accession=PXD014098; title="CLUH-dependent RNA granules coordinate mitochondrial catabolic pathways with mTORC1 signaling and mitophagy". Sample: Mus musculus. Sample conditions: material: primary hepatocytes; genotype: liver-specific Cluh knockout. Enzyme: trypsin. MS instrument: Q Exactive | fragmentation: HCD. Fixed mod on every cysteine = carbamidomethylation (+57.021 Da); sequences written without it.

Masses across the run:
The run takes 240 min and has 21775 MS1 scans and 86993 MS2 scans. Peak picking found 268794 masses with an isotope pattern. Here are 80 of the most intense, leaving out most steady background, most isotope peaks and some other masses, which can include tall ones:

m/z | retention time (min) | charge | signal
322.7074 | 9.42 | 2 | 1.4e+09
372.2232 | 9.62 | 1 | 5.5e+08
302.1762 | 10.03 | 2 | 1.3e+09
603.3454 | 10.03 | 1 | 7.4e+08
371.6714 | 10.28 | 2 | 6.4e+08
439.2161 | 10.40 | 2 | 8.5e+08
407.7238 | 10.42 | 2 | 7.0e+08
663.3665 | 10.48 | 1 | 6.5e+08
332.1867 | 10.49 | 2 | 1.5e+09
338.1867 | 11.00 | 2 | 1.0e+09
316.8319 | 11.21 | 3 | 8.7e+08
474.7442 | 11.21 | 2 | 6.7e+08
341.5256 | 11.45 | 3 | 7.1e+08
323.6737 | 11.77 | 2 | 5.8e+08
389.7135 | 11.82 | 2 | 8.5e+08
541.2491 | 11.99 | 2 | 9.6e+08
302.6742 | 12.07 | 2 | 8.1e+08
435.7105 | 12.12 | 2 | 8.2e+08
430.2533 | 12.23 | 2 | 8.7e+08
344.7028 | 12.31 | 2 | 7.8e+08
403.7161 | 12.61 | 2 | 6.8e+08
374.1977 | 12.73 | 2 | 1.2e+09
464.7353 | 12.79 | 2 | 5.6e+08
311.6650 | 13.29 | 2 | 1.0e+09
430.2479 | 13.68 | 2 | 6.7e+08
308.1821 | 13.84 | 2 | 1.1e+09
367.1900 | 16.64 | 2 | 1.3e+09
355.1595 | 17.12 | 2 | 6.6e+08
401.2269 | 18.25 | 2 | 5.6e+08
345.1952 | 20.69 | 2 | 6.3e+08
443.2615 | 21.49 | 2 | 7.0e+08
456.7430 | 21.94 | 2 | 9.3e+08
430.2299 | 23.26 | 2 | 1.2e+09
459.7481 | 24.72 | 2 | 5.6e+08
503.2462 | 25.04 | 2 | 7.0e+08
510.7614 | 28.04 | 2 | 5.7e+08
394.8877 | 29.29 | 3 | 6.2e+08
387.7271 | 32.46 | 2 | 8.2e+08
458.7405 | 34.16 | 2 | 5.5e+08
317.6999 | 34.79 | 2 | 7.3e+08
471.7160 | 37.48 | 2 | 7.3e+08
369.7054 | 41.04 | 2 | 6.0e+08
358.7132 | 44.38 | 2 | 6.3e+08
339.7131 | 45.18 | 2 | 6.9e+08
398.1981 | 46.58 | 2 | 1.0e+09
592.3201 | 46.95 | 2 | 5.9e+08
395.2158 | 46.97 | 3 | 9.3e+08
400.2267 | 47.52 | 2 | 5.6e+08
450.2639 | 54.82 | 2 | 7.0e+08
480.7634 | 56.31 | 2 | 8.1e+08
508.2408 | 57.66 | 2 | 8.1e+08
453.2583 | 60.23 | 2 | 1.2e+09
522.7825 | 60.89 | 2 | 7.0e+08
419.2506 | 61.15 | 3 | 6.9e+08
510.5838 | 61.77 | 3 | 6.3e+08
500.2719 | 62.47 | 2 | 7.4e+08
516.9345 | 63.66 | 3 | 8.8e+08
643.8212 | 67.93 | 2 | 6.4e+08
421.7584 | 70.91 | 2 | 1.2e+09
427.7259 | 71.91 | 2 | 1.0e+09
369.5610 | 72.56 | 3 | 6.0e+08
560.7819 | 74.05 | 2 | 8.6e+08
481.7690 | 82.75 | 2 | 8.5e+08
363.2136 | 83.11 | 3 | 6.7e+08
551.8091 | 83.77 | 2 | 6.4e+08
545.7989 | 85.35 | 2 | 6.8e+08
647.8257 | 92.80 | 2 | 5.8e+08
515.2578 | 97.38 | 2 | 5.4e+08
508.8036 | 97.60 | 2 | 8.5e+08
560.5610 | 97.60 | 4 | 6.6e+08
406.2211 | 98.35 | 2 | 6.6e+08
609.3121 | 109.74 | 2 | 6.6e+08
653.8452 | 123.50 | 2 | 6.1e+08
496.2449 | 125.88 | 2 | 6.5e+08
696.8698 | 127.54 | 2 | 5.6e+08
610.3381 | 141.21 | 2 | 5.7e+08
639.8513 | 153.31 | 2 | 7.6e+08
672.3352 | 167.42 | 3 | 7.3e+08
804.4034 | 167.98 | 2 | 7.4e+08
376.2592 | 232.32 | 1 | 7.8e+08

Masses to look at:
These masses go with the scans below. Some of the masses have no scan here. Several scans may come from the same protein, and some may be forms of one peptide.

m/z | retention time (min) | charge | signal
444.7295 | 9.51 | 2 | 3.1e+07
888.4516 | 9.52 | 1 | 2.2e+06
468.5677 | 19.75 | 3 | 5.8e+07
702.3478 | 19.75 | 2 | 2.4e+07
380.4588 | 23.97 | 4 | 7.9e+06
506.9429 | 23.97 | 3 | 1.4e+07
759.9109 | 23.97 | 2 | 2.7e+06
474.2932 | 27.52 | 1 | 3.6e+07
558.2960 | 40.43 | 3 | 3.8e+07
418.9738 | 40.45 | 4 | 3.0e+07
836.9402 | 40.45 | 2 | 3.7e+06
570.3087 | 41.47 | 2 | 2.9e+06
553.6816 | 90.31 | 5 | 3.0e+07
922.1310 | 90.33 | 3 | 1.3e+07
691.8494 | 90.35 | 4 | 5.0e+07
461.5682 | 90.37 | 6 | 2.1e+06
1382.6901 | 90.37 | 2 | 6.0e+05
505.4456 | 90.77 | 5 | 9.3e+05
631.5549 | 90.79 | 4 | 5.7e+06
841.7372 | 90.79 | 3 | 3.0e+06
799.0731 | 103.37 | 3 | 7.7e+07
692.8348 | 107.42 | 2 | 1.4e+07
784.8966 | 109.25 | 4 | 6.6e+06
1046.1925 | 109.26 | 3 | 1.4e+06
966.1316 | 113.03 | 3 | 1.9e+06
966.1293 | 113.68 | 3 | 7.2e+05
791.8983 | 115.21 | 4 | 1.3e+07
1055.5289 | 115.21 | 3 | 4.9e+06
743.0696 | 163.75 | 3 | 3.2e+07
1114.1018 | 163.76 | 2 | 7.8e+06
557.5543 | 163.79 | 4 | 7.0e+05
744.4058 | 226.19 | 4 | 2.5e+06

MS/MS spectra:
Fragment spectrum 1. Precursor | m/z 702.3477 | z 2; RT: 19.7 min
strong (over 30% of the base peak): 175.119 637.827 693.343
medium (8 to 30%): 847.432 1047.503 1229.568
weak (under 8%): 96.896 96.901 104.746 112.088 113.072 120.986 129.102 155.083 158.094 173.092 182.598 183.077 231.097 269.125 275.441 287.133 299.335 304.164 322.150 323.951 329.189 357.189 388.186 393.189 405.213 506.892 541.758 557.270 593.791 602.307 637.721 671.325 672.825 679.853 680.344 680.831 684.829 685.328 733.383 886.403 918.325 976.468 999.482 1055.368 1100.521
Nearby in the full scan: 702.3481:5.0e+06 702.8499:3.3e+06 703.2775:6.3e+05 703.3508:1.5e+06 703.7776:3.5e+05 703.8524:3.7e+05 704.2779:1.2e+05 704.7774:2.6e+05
Candidate sequences: {"EARAENSQLTER": "confident"}
Fragment matches: 693.343 is p-H2O++, 637.827 is y11++, 175.119 is y1, 1047.503 is y9, 1229.568 is b11, 847.432 is y7, 557.270 is b5, 357.189 is b3, 733.383 is y6, 976.468 is y8, 388.186 is y3-NH3, 1100.521 is b10, 602.307 is y10++, 886.403 is b8, 999.482 is b9, 287.133 is y2-NH3, 405.213 is y3, 593.791 is y10-NH3++, 231.097 is internal-TE, 541.758 is b10-H2O++, 304.164 is y2, 112.088 is imm R-NH3, 158.094 is y1-NH3, 173.092 is a2, 329.189 is a3, 183.077 is b2-H2O

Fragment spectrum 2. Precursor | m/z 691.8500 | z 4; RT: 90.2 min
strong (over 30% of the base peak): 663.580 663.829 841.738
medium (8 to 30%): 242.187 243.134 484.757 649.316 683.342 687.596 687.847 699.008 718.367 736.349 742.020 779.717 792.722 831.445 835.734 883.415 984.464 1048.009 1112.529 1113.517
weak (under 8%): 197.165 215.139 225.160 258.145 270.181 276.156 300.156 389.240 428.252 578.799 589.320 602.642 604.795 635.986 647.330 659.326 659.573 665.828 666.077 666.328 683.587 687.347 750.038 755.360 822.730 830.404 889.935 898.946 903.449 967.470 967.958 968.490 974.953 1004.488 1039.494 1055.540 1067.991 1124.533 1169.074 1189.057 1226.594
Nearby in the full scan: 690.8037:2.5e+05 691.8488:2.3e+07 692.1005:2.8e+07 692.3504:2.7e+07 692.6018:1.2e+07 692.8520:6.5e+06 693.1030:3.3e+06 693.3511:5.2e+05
Candidate sequences: {"LKGELESSDQVREHTSHLEAELEK": "confident"}
Fragment matches: 841.738 is y22+++, 663.829 is y23++++ 13C, 663.580 is y23++++, 779.717 is y20+++, 242.187 is b2, 1048.009 is y18++, 831.445 is y7, 718.367 is y6, 1112.529 is y19++, 243.134 is internal-EL, 792.722 is b21+++, 687.847 is p-NH3++++ 13C, 687.596 is p-NH3++++, 484.757 is y8++, 742.020 is y19+++, 699.008 is y18+++, 589.320 is y5, 830.404 is b22+++, 687.347 is p-H2O++++, 389.240 is y3, 215.139 is internal-EL-CO, 1004.488 is y17++, 300.156 is internal-GEL, 258.145 is y2-H2O, 225.160 is b2-NH3, 1169.074 is y20++, 1039.494 is y18-NH3++, 276.156 is y2, 822.730 is y21+++, 602.642 is y15+++, 889.935 is b16-H2O++, 1055.540 is y9, 428.252 is b4, 578.799 is y10++, 967.470 is b17++, 898.946 is b16++, 647.330 is y11++
Looks chimeric with: GVLETFSGTETNK [z=2] - 270.181 is b3, 649.316 is y6, 736.349 is y7, 883.415 is y8, 984.464 is y9, 1226.594 is y11

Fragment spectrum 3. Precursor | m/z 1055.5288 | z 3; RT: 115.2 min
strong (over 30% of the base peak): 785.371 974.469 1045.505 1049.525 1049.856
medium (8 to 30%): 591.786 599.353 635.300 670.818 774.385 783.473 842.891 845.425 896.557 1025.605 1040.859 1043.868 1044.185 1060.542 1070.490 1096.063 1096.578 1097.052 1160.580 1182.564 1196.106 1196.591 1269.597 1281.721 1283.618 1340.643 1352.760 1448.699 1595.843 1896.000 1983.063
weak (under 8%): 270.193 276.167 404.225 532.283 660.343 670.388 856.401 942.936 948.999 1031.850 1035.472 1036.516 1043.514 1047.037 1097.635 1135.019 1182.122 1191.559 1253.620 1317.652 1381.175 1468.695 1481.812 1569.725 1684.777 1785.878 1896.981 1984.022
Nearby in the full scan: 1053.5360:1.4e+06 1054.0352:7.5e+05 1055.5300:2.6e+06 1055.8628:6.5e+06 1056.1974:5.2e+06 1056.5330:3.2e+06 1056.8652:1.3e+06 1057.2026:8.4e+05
Candidate sequences: {"IRSIEALLEAGQAQDTQASHAEANQQQTR": "confident"}
Fragment matches: 1049.856 is p-NH3+++, 785.371 is y14++, 1045.505 is y9, 1049.525 is p-H2O+++, 974.469 is y8, 1595.843 is b15, 1269.597 is y11, 845.425 is y7, 1025.605 is b9, 1160.580 is b22++, 591.786 is y10++, 1182.564 is y10, 635.300 is y11++, 1096.063 is b21++, 1196.106 is b23++, 896.557 is b8, 1340.643 is y12, 1070.490 is y20++, 774.385 is y6, 1060.542 is b20++, 783.473 is b7, 1283.618 is y24++, 599.353 is b5, 1281.721 is b12, 1352.760 is b13, 670.818 is y12++, 1896.000 is b18, 842.891 is y15++, 1381.175 is b26++, 404.225 is y3, 660.343 is y5, 532.283 is y4, 1684.777 is y15, 276.167 is y2, 1468.695 is y13, 270.193 is b2, 670.388 is b6, 1191.559 is y22++, 1569.725 is y14, 1135.019 is y21++

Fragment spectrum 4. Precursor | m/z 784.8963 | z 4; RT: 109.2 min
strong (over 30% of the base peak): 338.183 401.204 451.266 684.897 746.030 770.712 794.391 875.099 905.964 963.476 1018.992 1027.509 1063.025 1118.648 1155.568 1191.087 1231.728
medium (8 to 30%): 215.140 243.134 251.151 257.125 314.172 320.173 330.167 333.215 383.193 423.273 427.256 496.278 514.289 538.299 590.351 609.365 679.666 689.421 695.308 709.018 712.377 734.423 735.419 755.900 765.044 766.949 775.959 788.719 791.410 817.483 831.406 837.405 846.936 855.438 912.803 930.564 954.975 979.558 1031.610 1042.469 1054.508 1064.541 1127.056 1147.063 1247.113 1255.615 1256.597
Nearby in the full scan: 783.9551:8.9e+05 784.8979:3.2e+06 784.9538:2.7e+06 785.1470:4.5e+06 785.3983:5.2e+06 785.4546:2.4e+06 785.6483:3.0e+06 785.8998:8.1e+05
Candidate sequences: {"SIEALLEAGQAQDTQASHAEANQQQTRLK": "confident"}
Fragment matches: 1063.025 is y19++, 963.476 is y17++, 1027.509 is y18++, 794.391 is y22+++, 401.204 is b4, 1155.568 is y21++, 1191.087 is y22++, 905.964 is y16++, 451.266 is y7++, 770.712 is y21+++, 875.099 is y24+++, 1018.992 is y18-NH3++, 314.172 is internal-IEA, 383.193 is b4-H2O, 496.278 is b5-H2O, 709.018 is y19+++, 330.167 is b3, 243.134 is internal-IE, 514.289 is b5, 837.405 is y23+++, 257.125 is internal-QQ, 791.410 is y14++, 1255.615 is y23++, 1127.056 is y20++, 855.438 is y15++, 609.365 is b6-H2O, 427.256 is internal-IEAL, 1054.508 is y19-NH3++, 912.803 is y25+++, 215.140 is internal-IE-CO, 712.377 is y12++
Looks chimeric with: VTHLSTLQVGSLSVK [z=2] - 333.215 is y3, 338.183 is b3, 538.299 is b5, 590.351 is y6, 689.421 is y7, 817.483 is y8, 930.564 is y9, 979.558 is b9, 1031.610 is y10, 1118.648 is y11, 1231.728 is y12

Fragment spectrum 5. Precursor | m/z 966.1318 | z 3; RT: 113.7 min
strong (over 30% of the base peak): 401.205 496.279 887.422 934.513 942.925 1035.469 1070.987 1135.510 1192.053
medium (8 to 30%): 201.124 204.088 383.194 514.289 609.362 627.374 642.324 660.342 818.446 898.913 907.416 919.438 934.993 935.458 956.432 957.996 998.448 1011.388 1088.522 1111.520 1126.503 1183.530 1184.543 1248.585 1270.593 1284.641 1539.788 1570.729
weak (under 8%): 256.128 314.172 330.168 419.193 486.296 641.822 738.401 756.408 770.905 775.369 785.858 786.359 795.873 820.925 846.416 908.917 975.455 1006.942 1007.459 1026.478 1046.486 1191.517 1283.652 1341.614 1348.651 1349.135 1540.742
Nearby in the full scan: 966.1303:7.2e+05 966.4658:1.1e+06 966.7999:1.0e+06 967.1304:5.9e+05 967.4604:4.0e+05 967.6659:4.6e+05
Compared with scan 4, the neutral mass is about 240.18 Da lighter. Recurring here: that scan's b3, b4 and b5. Shifted by that mass, divided by the ion's charge: that scan's y16++ to 785.858 (y14++ here), y18++ to 907.416 (y16++ here), y19++ to 942.925 (y17++ here), y21++ to 1035.469 (y19++ here), y22++ to 1070.987 (y20++ here).
Candidate sequences: {"SIEALLEAGQAQDTQASHAEAN[Deamidated]QQQTR": "fairly confident"}
Fragment matches: 1035.469 is y19++, 1135.510 is y21++, 1070.987 is y20++, 1192.053 is y22++, 401.205 is b4, 942.925 is y17++, 496.279 is b5-H2O, 514.289 is b5, 660.342 is y5, 201.124 is b2, 1126.503 is y21-H2O++, 1248.585 is y23++, 383.194 is b4-H2O, 1184.543 is y10 13C, 907.416 is y16++, 1183.530 is y10, 609.362 is b6-H2O, 998.448 is y18-NH3++, 1270.593 is y11, 642.324 is y5-H2O, 1570.729 is y14, 627.374 is b6, 314.172 is internal-IEA, 330.168 is b3, 846.416 is y7, 486.296 is a5, 1046.486 is y9, 975.455 is y8, 1348.651 is y25++, 786.359 is y14++ 13C, 1006.942 is y18++, 1341.614 is y12, 775.369 is y6, 738.401 is b7-H2O, 785.858 is y14++, 1026.478 is y19-H2O++, 756.408 is b7

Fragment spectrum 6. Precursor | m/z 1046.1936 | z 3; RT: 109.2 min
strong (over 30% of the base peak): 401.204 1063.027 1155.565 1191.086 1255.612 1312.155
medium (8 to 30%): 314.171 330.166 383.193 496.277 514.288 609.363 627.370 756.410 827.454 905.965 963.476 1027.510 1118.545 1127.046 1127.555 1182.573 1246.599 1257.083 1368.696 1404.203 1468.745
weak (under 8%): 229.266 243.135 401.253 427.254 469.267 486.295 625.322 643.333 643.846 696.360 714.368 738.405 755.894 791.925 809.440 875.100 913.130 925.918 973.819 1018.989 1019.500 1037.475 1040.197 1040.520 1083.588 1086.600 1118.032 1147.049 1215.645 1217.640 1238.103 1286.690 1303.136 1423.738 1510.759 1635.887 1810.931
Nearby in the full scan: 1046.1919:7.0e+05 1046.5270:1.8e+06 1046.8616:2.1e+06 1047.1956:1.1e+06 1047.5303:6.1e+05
The same neutral mass as scan 4, in a different charge state and at about the same time. The peaks in common include that scan's y16++, y17++, y18++, y19++, y20++, y21++, y22++ and y23++.
Candidate sequences: {"SIEALLEAGQAQDTQASHAEANQQQTRLK": "confident"}
Fragment matches: 1155.565 is y21++, 1255.612 is y23++, 1191.086 is y22++, 1312.155 is y24++, 401.204 is b4, 1063.027 is y19++, 496.277 is b5-H2O, 514.288 is b5, 383.193 is b4-H2O, 1027.510 is y18++, 1368.696 is y25++, 1127.555 is y20++ 13C, 330.166 is b3, 1118.545 is b22++, 609.363 is b6-H2O, 1246.599 is b24++, 1182.573 is b23++, 905.965 is y16++, 314.171 is internal-IEA, 1127.046 is y20++, 1468.745 is y27++, 627.370 is b6, 963.476 is y17++, 756.410 is b7, 827.454 is b8, 1404.203 is y26++, 1147.049 is y21-NH3++, 486.295 is a5, 1040.520 is p-NH3+++, 738.405 is b7-H2O, 1510.759 is y13, 809.440 is b8-H2O, 1019.500 is y18-NH3++ 13C, 427.254 is internal-IEAL, 1303.136 is y24-H2O++, 1086.600 is y9, 1286.690 is y11, 643.846 is y11++, 243.135 is internal-IE, 1018.989 is y18-NH3++, 1118.032 is y20-H2O++, 1423.738 is y12, 1083.588 is b11, 755.894 is y13++, 1810.931 is y16, 1215.645 is y10, 1040.197 is p-H2O+++

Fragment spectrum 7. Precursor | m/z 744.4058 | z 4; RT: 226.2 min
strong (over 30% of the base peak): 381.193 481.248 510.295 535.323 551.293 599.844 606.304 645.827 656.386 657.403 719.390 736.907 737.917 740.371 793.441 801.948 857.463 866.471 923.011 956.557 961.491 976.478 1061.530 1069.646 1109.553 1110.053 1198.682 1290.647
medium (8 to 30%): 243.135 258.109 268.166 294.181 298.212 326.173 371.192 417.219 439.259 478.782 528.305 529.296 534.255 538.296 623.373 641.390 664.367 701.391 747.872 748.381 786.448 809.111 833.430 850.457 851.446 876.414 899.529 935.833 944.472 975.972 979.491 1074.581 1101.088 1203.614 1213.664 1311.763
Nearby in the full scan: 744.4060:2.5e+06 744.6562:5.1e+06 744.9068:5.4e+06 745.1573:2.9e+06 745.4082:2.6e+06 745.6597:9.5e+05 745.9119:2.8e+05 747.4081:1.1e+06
Candidate sequences: {"ETLLALLPGLSISAHQNYAEWLQEFK selected as M+3": "tentative", "ETLLALLPGLSISAHQN[Deamidated]YAEWLQEFK selected as M+2": "doubtful", "ETLLALLPGLSISAHQ[Deamidated]NYAEWLQEFK selected as M+2": "doubtful"}
Fragment matches for the leading candidate: 1110.053 is y19++ 13C, 961.491 is y7-H2O, 481.248 is y7-H2O++, 976.478 is y16++ 13C, 510.295 is b5-H2O, 1109.553 is y19++, 833.430 is y6-NH3, 850.457 is y6, 641.390 is b6, 439.259 is b4-H2O, 326.173 is b3-H2O, 534.255 is y4-NH3, 975.972 is y16++, 664.367 is y5, 979.491 is y7, 268.166 is internal-LPG, 623.373 is b6-H2O, 298.212 is internal-LLA, 528.305 is b5, 294.181 is y2, 417.219 is y6-NH3++, 371.192 is internal-LQE

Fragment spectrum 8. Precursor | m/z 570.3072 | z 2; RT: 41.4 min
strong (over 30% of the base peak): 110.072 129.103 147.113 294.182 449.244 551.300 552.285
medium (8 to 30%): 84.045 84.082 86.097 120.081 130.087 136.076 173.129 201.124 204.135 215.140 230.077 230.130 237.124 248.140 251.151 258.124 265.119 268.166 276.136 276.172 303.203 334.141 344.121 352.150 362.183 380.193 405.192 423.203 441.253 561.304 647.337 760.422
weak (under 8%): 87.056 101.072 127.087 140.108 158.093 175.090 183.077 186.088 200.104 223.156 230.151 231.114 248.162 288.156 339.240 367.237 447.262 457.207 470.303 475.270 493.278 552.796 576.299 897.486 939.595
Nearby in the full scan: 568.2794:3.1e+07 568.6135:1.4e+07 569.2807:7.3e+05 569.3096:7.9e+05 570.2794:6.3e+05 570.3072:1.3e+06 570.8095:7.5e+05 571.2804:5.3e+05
Candidate sequences: {"Q[Deamidated]LHLAEAQTK": "confident"}
Fragment matches: 129.103 is y1-H2O, 147.113 is y1, 449.244 is y8++, 110.072 is imm H, 647.337 is y6, 561.304 is p-H2O++, 84.082 is imm K-NH3, 760.422 is y7, 380.193 is b3, 130.087 is y1-NH3, 86.097 is imm L/I, 362.183 is b3-H2O, 84.045 is imm E-H2O, 215.140 is a2, 248.162 is y2, 101.072 is imm Q, 493.278 is b4, 475.270 is b4-H2O, 576.299 is y5, 897.486 is y8, 230.151 is y2-H2O

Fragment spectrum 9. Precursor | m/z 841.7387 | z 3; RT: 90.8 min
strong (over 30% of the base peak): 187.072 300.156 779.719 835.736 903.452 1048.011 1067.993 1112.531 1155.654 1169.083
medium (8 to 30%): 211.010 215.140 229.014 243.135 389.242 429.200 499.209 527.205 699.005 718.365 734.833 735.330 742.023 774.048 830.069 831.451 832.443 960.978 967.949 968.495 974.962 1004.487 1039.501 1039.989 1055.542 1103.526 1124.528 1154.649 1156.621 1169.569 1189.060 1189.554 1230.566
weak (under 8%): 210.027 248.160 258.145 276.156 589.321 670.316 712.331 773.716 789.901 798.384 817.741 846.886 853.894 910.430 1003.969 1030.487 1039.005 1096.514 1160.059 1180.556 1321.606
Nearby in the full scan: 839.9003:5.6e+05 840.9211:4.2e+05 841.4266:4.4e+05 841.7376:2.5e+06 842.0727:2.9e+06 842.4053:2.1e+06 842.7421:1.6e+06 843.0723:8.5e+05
Against scan 2, this peptide measures about 241.18 Da lighter. Shared peaks include scan 2's y7, y9, y17++, y18++, y19++, y19+++, y20++ and y20+++. Shifted by that mass, divided by the ion's charge: that scan's b4 to 187.072 (b2 here), b17++ to 846.886 (b15++ here).
Candidate sequences: {"GELESSDQVREHTSHLEAELEK": "confident"}
Fragment matches: 1048.011 is y18++, 779.719 is y20+++, 1112.531 is y19++, 835.736 is p-H2O+++, 187.072 is b2, 300.156 is b3, 1169.083 is y20++, 1067.993 is b19++, 1189.554 is b21++ 13C, 1004.487 is y17++, 1103.526 is y19-H2O++, 1124.528 is b20++, 960.978 is y16++, 243.135 is internal-EL, 1189.060 is b21++, 1055.542 is y9, 389.242 is y3, 718.365 is y6, 1039.501 is y18-NH3++, 967.949 is b17++, 742.023 is y19+++, 735.330 is b13++ 13C, 734.833 is b13++, 831.451 is y7, 1230.566 is b11, 215.140 is internal-EL-CO, 429.200 is b4, 276.156 is y2, 589.321 is y5, 789.901 is y13++, 258.145 is y2-H2O, 1180.556 is b21-NH3++, 846.886 is b15++, 1039.005 is y18-H2O++, 1160.059 is y20-H2O++

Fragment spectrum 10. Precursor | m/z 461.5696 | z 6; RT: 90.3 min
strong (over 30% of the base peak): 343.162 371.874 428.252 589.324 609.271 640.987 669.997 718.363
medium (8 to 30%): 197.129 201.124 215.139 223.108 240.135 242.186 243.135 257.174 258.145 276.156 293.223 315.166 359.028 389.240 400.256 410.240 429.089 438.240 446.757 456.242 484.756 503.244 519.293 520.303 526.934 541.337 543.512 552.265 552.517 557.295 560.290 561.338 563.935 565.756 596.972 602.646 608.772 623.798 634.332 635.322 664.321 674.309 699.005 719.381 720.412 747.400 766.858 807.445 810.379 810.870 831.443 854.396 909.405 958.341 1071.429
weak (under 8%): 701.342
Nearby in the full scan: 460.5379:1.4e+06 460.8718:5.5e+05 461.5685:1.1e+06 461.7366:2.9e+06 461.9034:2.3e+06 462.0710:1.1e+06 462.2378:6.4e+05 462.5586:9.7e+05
The same neutral mass as scan 2, at another charge and at about the same time. The peaks in common include scan 2's y2, y3, y5, y6, y7, y8++, y15+++ and y18+++.
Candidate sequences: {"LKGELESSDQVREHTSHLEAELEK": "confident"}
Fragment matches: 669.997 is y17+++, 589.324 is y5, 428.252 is b4, 640.987 is y16+++, 718.363 is y6, 343.162 is internal-DQV, 389.240 is y3, 258.145 is y2-H2O, 831.443 is y7, 602.646 is y15+++, 541.337 is b5, 526.934 is y13+++, 276.156 is y2, 699.005 is y18+++, 242.186 is b2, 484.756 is y8++, 315.166 is internal-KGE, 400.256 is a4, 410.240 is b4-H2O, 701.342 is y6-NH3

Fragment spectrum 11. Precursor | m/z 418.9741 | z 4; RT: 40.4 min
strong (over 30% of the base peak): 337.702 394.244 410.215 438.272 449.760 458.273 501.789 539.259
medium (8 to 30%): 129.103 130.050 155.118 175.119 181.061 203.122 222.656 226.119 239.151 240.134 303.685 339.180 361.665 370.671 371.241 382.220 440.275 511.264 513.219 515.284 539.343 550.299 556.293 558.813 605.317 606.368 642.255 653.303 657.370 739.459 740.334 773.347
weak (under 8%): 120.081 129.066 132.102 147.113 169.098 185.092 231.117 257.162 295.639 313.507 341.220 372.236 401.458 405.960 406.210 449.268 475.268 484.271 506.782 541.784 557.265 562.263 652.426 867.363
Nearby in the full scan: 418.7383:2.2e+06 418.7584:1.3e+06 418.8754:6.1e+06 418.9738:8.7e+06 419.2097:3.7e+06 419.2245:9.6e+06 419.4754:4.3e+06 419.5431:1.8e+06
Candidate sequences: {"EARAENSQLTERIR": "confident"}
Fragment matches: 394.244 is y6++, 449.760 is y7-NH3++, 410.215 is b4-H2O, 501.789 is y8++, 337.702 is y5++, 539.259 is b5-H2O, 458.273 is y7++, 653.303 is b6-H2O, 339.180 is b3-H2O, 175.119 is y1, 558.813 is y9++, 657.370 is y5-NH3, 740.334 is b7-H2O, 550.299 is y9-NH3++, 222.656 is y3++, 515.284 is y13+++, 370.671 is b7-H2O++, 449.268 is y7-H2O++, 557.265 is b5

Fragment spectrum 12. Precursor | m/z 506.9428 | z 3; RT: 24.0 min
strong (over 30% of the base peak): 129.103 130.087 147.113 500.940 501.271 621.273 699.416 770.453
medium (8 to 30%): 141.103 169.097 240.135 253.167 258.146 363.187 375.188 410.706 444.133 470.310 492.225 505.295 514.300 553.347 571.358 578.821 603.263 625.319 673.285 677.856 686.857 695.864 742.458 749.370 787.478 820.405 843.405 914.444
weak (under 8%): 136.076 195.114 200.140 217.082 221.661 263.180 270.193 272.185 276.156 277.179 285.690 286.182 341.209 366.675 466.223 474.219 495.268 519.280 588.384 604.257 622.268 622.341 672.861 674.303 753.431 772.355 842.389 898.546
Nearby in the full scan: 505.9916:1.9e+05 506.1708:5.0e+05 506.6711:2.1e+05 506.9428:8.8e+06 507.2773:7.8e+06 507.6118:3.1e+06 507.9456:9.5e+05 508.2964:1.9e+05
Candidate sequences: {"LRSLTQAKEESEK": "confident"}
Fragment matches: 129.103 is y1-H2O, 147.113 is y1, 770.453 is b7, 130.087 is y1-NH3, 621.273 is y5, 501.271 is p-NH3+++, 699.416 is b6, 500.940 is p-H2O+++, 571.358 is b5, 749.370 is y6, 820.405 is y7, 742.458 is a7, 470.310 is b4, 578.821 is b10++, 603.263 is y5-H2O, 686.857 is b12++, 514.300 is b9++, 363.187 is y3, 375.188 is y6++, 553.347 is b5-H2O, 258.146 is y2-H2O, 410.706 is y7++, 253.167 is b2-NH3, 505.295 is b9-H2O++, 677.856 is b12-H2O++, 625.319 is y11++, 622.341 is b11++, 753.431 is b7-NH3, 341.209 is b6-H2O++, 276.156 is y2, 474.219 is y4-H2O, 466.223 is y8-NH3++, 200.140 is internal-AK, 270.193 is b2, 286.182 is b5++, 366.675 is y6-NH3++, 217.082 is internal-ES, 898.546 is b8, 277.179 is b5-H2O++

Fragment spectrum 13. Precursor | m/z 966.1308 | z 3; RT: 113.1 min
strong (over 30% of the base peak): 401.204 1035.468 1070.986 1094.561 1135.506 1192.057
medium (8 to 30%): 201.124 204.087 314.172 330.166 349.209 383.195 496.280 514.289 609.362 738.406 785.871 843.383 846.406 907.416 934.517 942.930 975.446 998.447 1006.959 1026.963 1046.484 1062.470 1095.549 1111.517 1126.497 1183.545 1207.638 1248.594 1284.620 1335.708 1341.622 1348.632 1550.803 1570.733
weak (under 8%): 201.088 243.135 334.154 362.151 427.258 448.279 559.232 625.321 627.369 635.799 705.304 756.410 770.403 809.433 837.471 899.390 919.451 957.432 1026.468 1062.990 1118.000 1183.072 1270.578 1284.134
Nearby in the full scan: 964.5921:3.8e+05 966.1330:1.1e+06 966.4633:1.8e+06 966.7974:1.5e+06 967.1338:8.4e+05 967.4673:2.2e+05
Candidate sequences: {"SIEALLEAGQAQDTQASHAEANQ[Deamidated]QQTR": "doubtful", "SIEALLEAGQAQDTQASHAEANQQQ[Deamidated]TR": "doubtful", "SIEALLEAGQAQDTQASHAEANQQ[Deamidated]QTR": "doubtful", "SIEALLEAGQAQDTQASHAEAN[Deamidated]QQQTR": "doubtful"}
Fragment matches for the leading candidate: 1035.468 is y19++, 1070.986 is y20++, 1192.057 is y22++, 1135.506 is y21++, 401.204 is b4, 496.280 is b5-H2O, 942.930 is y17++, 1126.497 is y21-H2O++, 383.195 is b4-H2O, 514.289 is b5, 1006.959 is y18++, 609.362 is b6-H2O, 330.166 is b3, 201.124 is b2, 1062.470 is y20-NH3++, 1248.594 is y23++, 1183.545 is y10, 998.447 is y18-NH3++, 1570.733 is y14, 1046.484 is y9, 846.406 is y7, 738.406 is b7-H2O, 1348.632 is y25++, 314.172 is internal-IEA, 843.383 is y15++, 1026.963 is y19-NH3++, 907.416 is y16++, 785.871 is y14++, 975.446 is y8, 1341.622 is y12, 1270.578 is y11, 1026.468 is y19-H2O++, 957.432 is y8-H2O, 756.410 is b7, 809.433 is b8-H2O, 243.135 is internal-IE, 427.258 is internal-IEAL, 627.369 is b6, 1183.072 is b23++, 201.088 is internal-EA, 635.799 is y11++

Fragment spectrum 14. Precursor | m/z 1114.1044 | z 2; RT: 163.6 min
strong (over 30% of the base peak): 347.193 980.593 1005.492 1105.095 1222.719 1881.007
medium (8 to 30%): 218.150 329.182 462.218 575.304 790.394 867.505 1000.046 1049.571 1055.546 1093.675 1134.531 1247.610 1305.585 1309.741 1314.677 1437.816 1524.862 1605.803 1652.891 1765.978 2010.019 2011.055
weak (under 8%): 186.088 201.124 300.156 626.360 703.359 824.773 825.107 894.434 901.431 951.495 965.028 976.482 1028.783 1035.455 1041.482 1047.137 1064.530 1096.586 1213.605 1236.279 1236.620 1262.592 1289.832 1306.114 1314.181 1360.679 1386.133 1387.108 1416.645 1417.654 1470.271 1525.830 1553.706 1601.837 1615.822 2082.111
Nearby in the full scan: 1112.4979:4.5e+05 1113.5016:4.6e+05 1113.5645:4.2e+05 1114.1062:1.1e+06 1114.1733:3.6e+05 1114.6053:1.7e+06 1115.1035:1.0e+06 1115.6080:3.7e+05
Candidate sequences: {"EVAGLRQLLLESQSQLDEAK": "confident"}
Fragment matches: 1105.095 is p-H2O++, 1222.719 is b11, 347.193 is y3, 1881.007 is b17, 1005.492 is y9, 980.593 is b9, 218.150 is y2, 1093.675 is b10, 462.218 is y4, 575.304 is y5, 329.182 is y3-H2O, 2010.019 is b18, 1437.816 is b13, 790.394 is y7, 1652.891 is b15, 1247.610 is y11, 1765.978 is b16, 867.505 is b8, 1134.531 is y10, 1049.571 is y19++, 1309.741 is b12, 1524.862 is b14, 1000.046 is y18++, 300.156 is b3, 1360.679 is y12, 703.359 is y6, 626.360 is b6, 1601.837 is y14, 901.431 is y8-NH3, 201.124 is a2

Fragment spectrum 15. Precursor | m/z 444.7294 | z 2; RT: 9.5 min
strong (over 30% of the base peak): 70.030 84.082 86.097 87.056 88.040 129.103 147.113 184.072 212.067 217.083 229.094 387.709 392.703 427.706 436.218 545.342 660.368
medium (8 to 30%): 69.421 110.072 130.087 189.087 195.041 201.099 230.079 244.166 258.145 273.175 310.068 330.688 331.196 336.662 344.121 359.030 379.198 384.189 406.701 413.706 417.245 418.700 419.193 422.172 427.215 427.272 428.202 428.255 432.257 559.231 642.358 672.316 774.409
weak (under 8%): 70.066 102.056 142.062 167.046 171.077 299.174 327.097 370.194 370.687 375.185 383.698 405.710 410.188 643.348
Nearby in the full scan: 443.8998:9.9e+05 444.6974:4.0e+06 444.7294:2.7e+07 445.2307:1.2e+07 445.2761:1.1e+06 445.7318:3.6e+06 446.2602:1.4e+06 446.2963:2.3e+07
Candidate sequences: {"NNDLREK": "confident"}
Fragment matches: 436.218 is p-NH3++, 87.056 is a1, 387.709 is y6++, 88.040 is imm D, 84.082 is imm K-NH3, 545.342 is y4, 86.097 is imm L/I, 660.368 is y5, 129.103 is y1-H2O, 229.094 is b2, 212.067 is b2-NH3, 147.113 is y1, 379.198 is y6-NH3++, 130.087 is y1-NH3, 432.257 is y3, 344.121 is b3, 258.145 is y2-H2O, 273.175 is y4++, 201.099 is a2, 642.358 is y5-H2O, 230.079 is internal-ND, 330.688 is y5++, 774.409 is y6, 327.097 is b3-NH3, 102.056 is imm E, 643.348 is y5-NH3

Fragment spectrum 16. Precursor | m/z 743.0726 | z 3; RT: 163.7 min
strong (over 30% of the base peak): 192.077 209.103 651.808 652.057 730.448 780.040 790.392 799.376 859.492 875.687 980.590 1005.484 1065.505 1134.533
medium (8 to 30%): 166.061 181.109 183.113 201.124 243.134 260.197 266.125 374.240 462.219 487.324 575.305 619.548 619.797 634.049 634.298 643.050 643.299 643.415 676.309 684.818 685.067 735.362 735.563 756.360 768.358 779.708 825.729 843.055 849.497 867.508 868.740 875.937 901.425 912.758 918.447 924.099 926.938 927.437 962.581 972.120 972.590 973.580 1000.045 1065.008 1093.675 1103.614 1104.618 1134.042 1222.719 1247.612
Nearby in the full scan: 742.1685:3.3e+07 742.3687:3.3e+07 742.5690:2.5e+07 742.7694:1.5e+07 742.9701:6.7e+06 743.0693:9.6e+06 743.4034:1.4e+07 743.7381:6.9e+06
The same neutral mass as scan 14, in a different charge state and at about the same time. Recurring here: scan 14's b11, y4, y5, y7, y9, y10, y11 and y18++.
Candidate sequences: {"EVAGLRQLLLESQSQLDEAK": "fairly confident"}
Fragment matches: 790.392 is y7, 1005.484 is y9, 1134.533 is y10, 980.590 is b9, 201.124 is a2, 1000.045 is y18++, 962.581 is b9-H2O, 867.508 is b8, 1093.675 is b10, 849.497 is b8-H2O, 1247.612 is y11, 901.425 is y8-NH3, 918.447 is y8, 462.219 is y4, 575.305 is y5, 1222.719 is b11

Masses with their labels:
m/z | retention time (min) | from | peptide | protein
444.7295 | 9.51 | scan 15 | NNDLREK | Rrbp1 (or a close relative)
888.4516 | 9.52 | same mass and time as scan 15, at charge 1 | NNDLREK | Rrbp1 (or a close relative)
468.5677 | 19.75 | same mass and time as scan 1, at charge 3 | EARAENSQLTER | Rrbp1
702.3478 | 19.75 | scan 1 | EARAENSQLTER | Rrbp1
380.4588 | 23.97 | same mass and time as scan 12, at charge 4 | LRSLTQAKEESEK | Rrbp1
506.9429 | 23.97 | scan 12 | LRSLTQAKEESEK | Rrbp1
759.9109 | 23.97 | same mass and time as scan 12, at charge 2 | LRSLTQAKEESEK | Rrbp1
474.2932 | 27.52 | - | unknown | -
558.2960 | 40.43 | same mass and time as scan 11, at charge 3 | EARAENSQLTERIR | Rrbp1
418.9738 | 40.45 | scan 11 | EARAENSQLTERIR | Rrbp1
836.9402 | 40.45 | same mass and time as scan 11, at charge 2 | EARAENSQLTERIR | Rrbp1
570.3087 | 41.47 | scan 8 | Q[Deamidated]LHLAEAQTK | Rrbp1
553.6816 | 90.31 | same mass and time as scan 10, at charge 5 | LKGELESSDQVREHTSHLEAELEK | Rrbp1
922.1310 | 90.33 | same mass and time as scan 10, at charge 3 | LKGELESSDQVREHTSHLEAELEK | Rrbp1
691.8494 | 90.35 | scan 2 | LKGELESSDQVREHTSHLEAELEK | Rrbp1
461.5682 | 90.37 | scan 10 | LKGELESSDQVREHTSHLEAELEK | Rrbp1
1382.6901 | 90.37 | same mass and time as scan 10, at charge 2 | LKGELESSDQVREHTSHLEAELEK | Rrbp1
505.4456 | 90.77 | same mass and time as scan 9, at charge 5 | GELESSDQVREHTSHLEAELEK | Rrbp1
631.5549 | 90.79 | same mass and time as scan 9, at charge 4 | GELESSDQVREHTSHLEAELEK | Rrbp1
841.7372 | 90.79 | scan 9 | GELESSDQVREHTSHLEAELEK | Rrbp1
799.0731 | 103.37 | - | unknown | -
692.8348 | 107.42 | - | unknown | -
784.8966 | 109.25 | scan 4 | SIEALLEAGQAQDTQASHAEANQQQTRLK | Rrbp1
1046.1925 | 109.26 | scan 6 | SIEALLEAGQAQDTQASHAEANQQQTRLK | Rrbp1
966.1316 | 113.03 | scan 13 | SIEALLEAGQAQDTQASHAEANQ[Deamidated]QQTR (site uncertain) | Rrbp1
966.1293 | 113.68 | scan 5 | SIEALLEAGQAQDTQASHAEAN[Deamidated]QQQTR | Rrbp1
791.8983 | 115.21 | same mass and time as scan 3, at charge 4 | IRSIEALLEAGQAQDTQASHAEANQQQTR | Rrbp1
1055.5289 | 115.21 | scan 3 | IRSIEALLEAGQAQDTQASHAEANQQQTR | Rrbp1
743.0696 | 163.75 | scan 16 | EVAGLRQLLLESQSQLDEAK | Rrbp1
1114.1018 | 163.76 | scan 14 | EVAGLRQLLLESQSQLDEAK | Rrbp1
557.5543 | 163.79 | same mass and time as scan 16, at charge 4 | EVAGLRQLLLESQSQLDEAK | Rrbp1
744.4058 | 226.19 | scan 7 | ETLLALLPGLSISAHQNYAEWLQEFK selected as M+3 (uncertain) | Rrbp1

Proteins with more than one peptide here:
- Scans 1, 2, 3, 4, 5, 6, 7, 8, 9, 10, 11, 12, 13, 14, 15 and 16: 12 peptides of Ribosome-binding protein 1 (Rrbp1, Q99PL5). These scans cover residues 1148-1190, 1217-1223, 1242-1290, 1383-1406 and 1421-1440 of its 1605 residues. 1 of the peptides could also come from a close relative.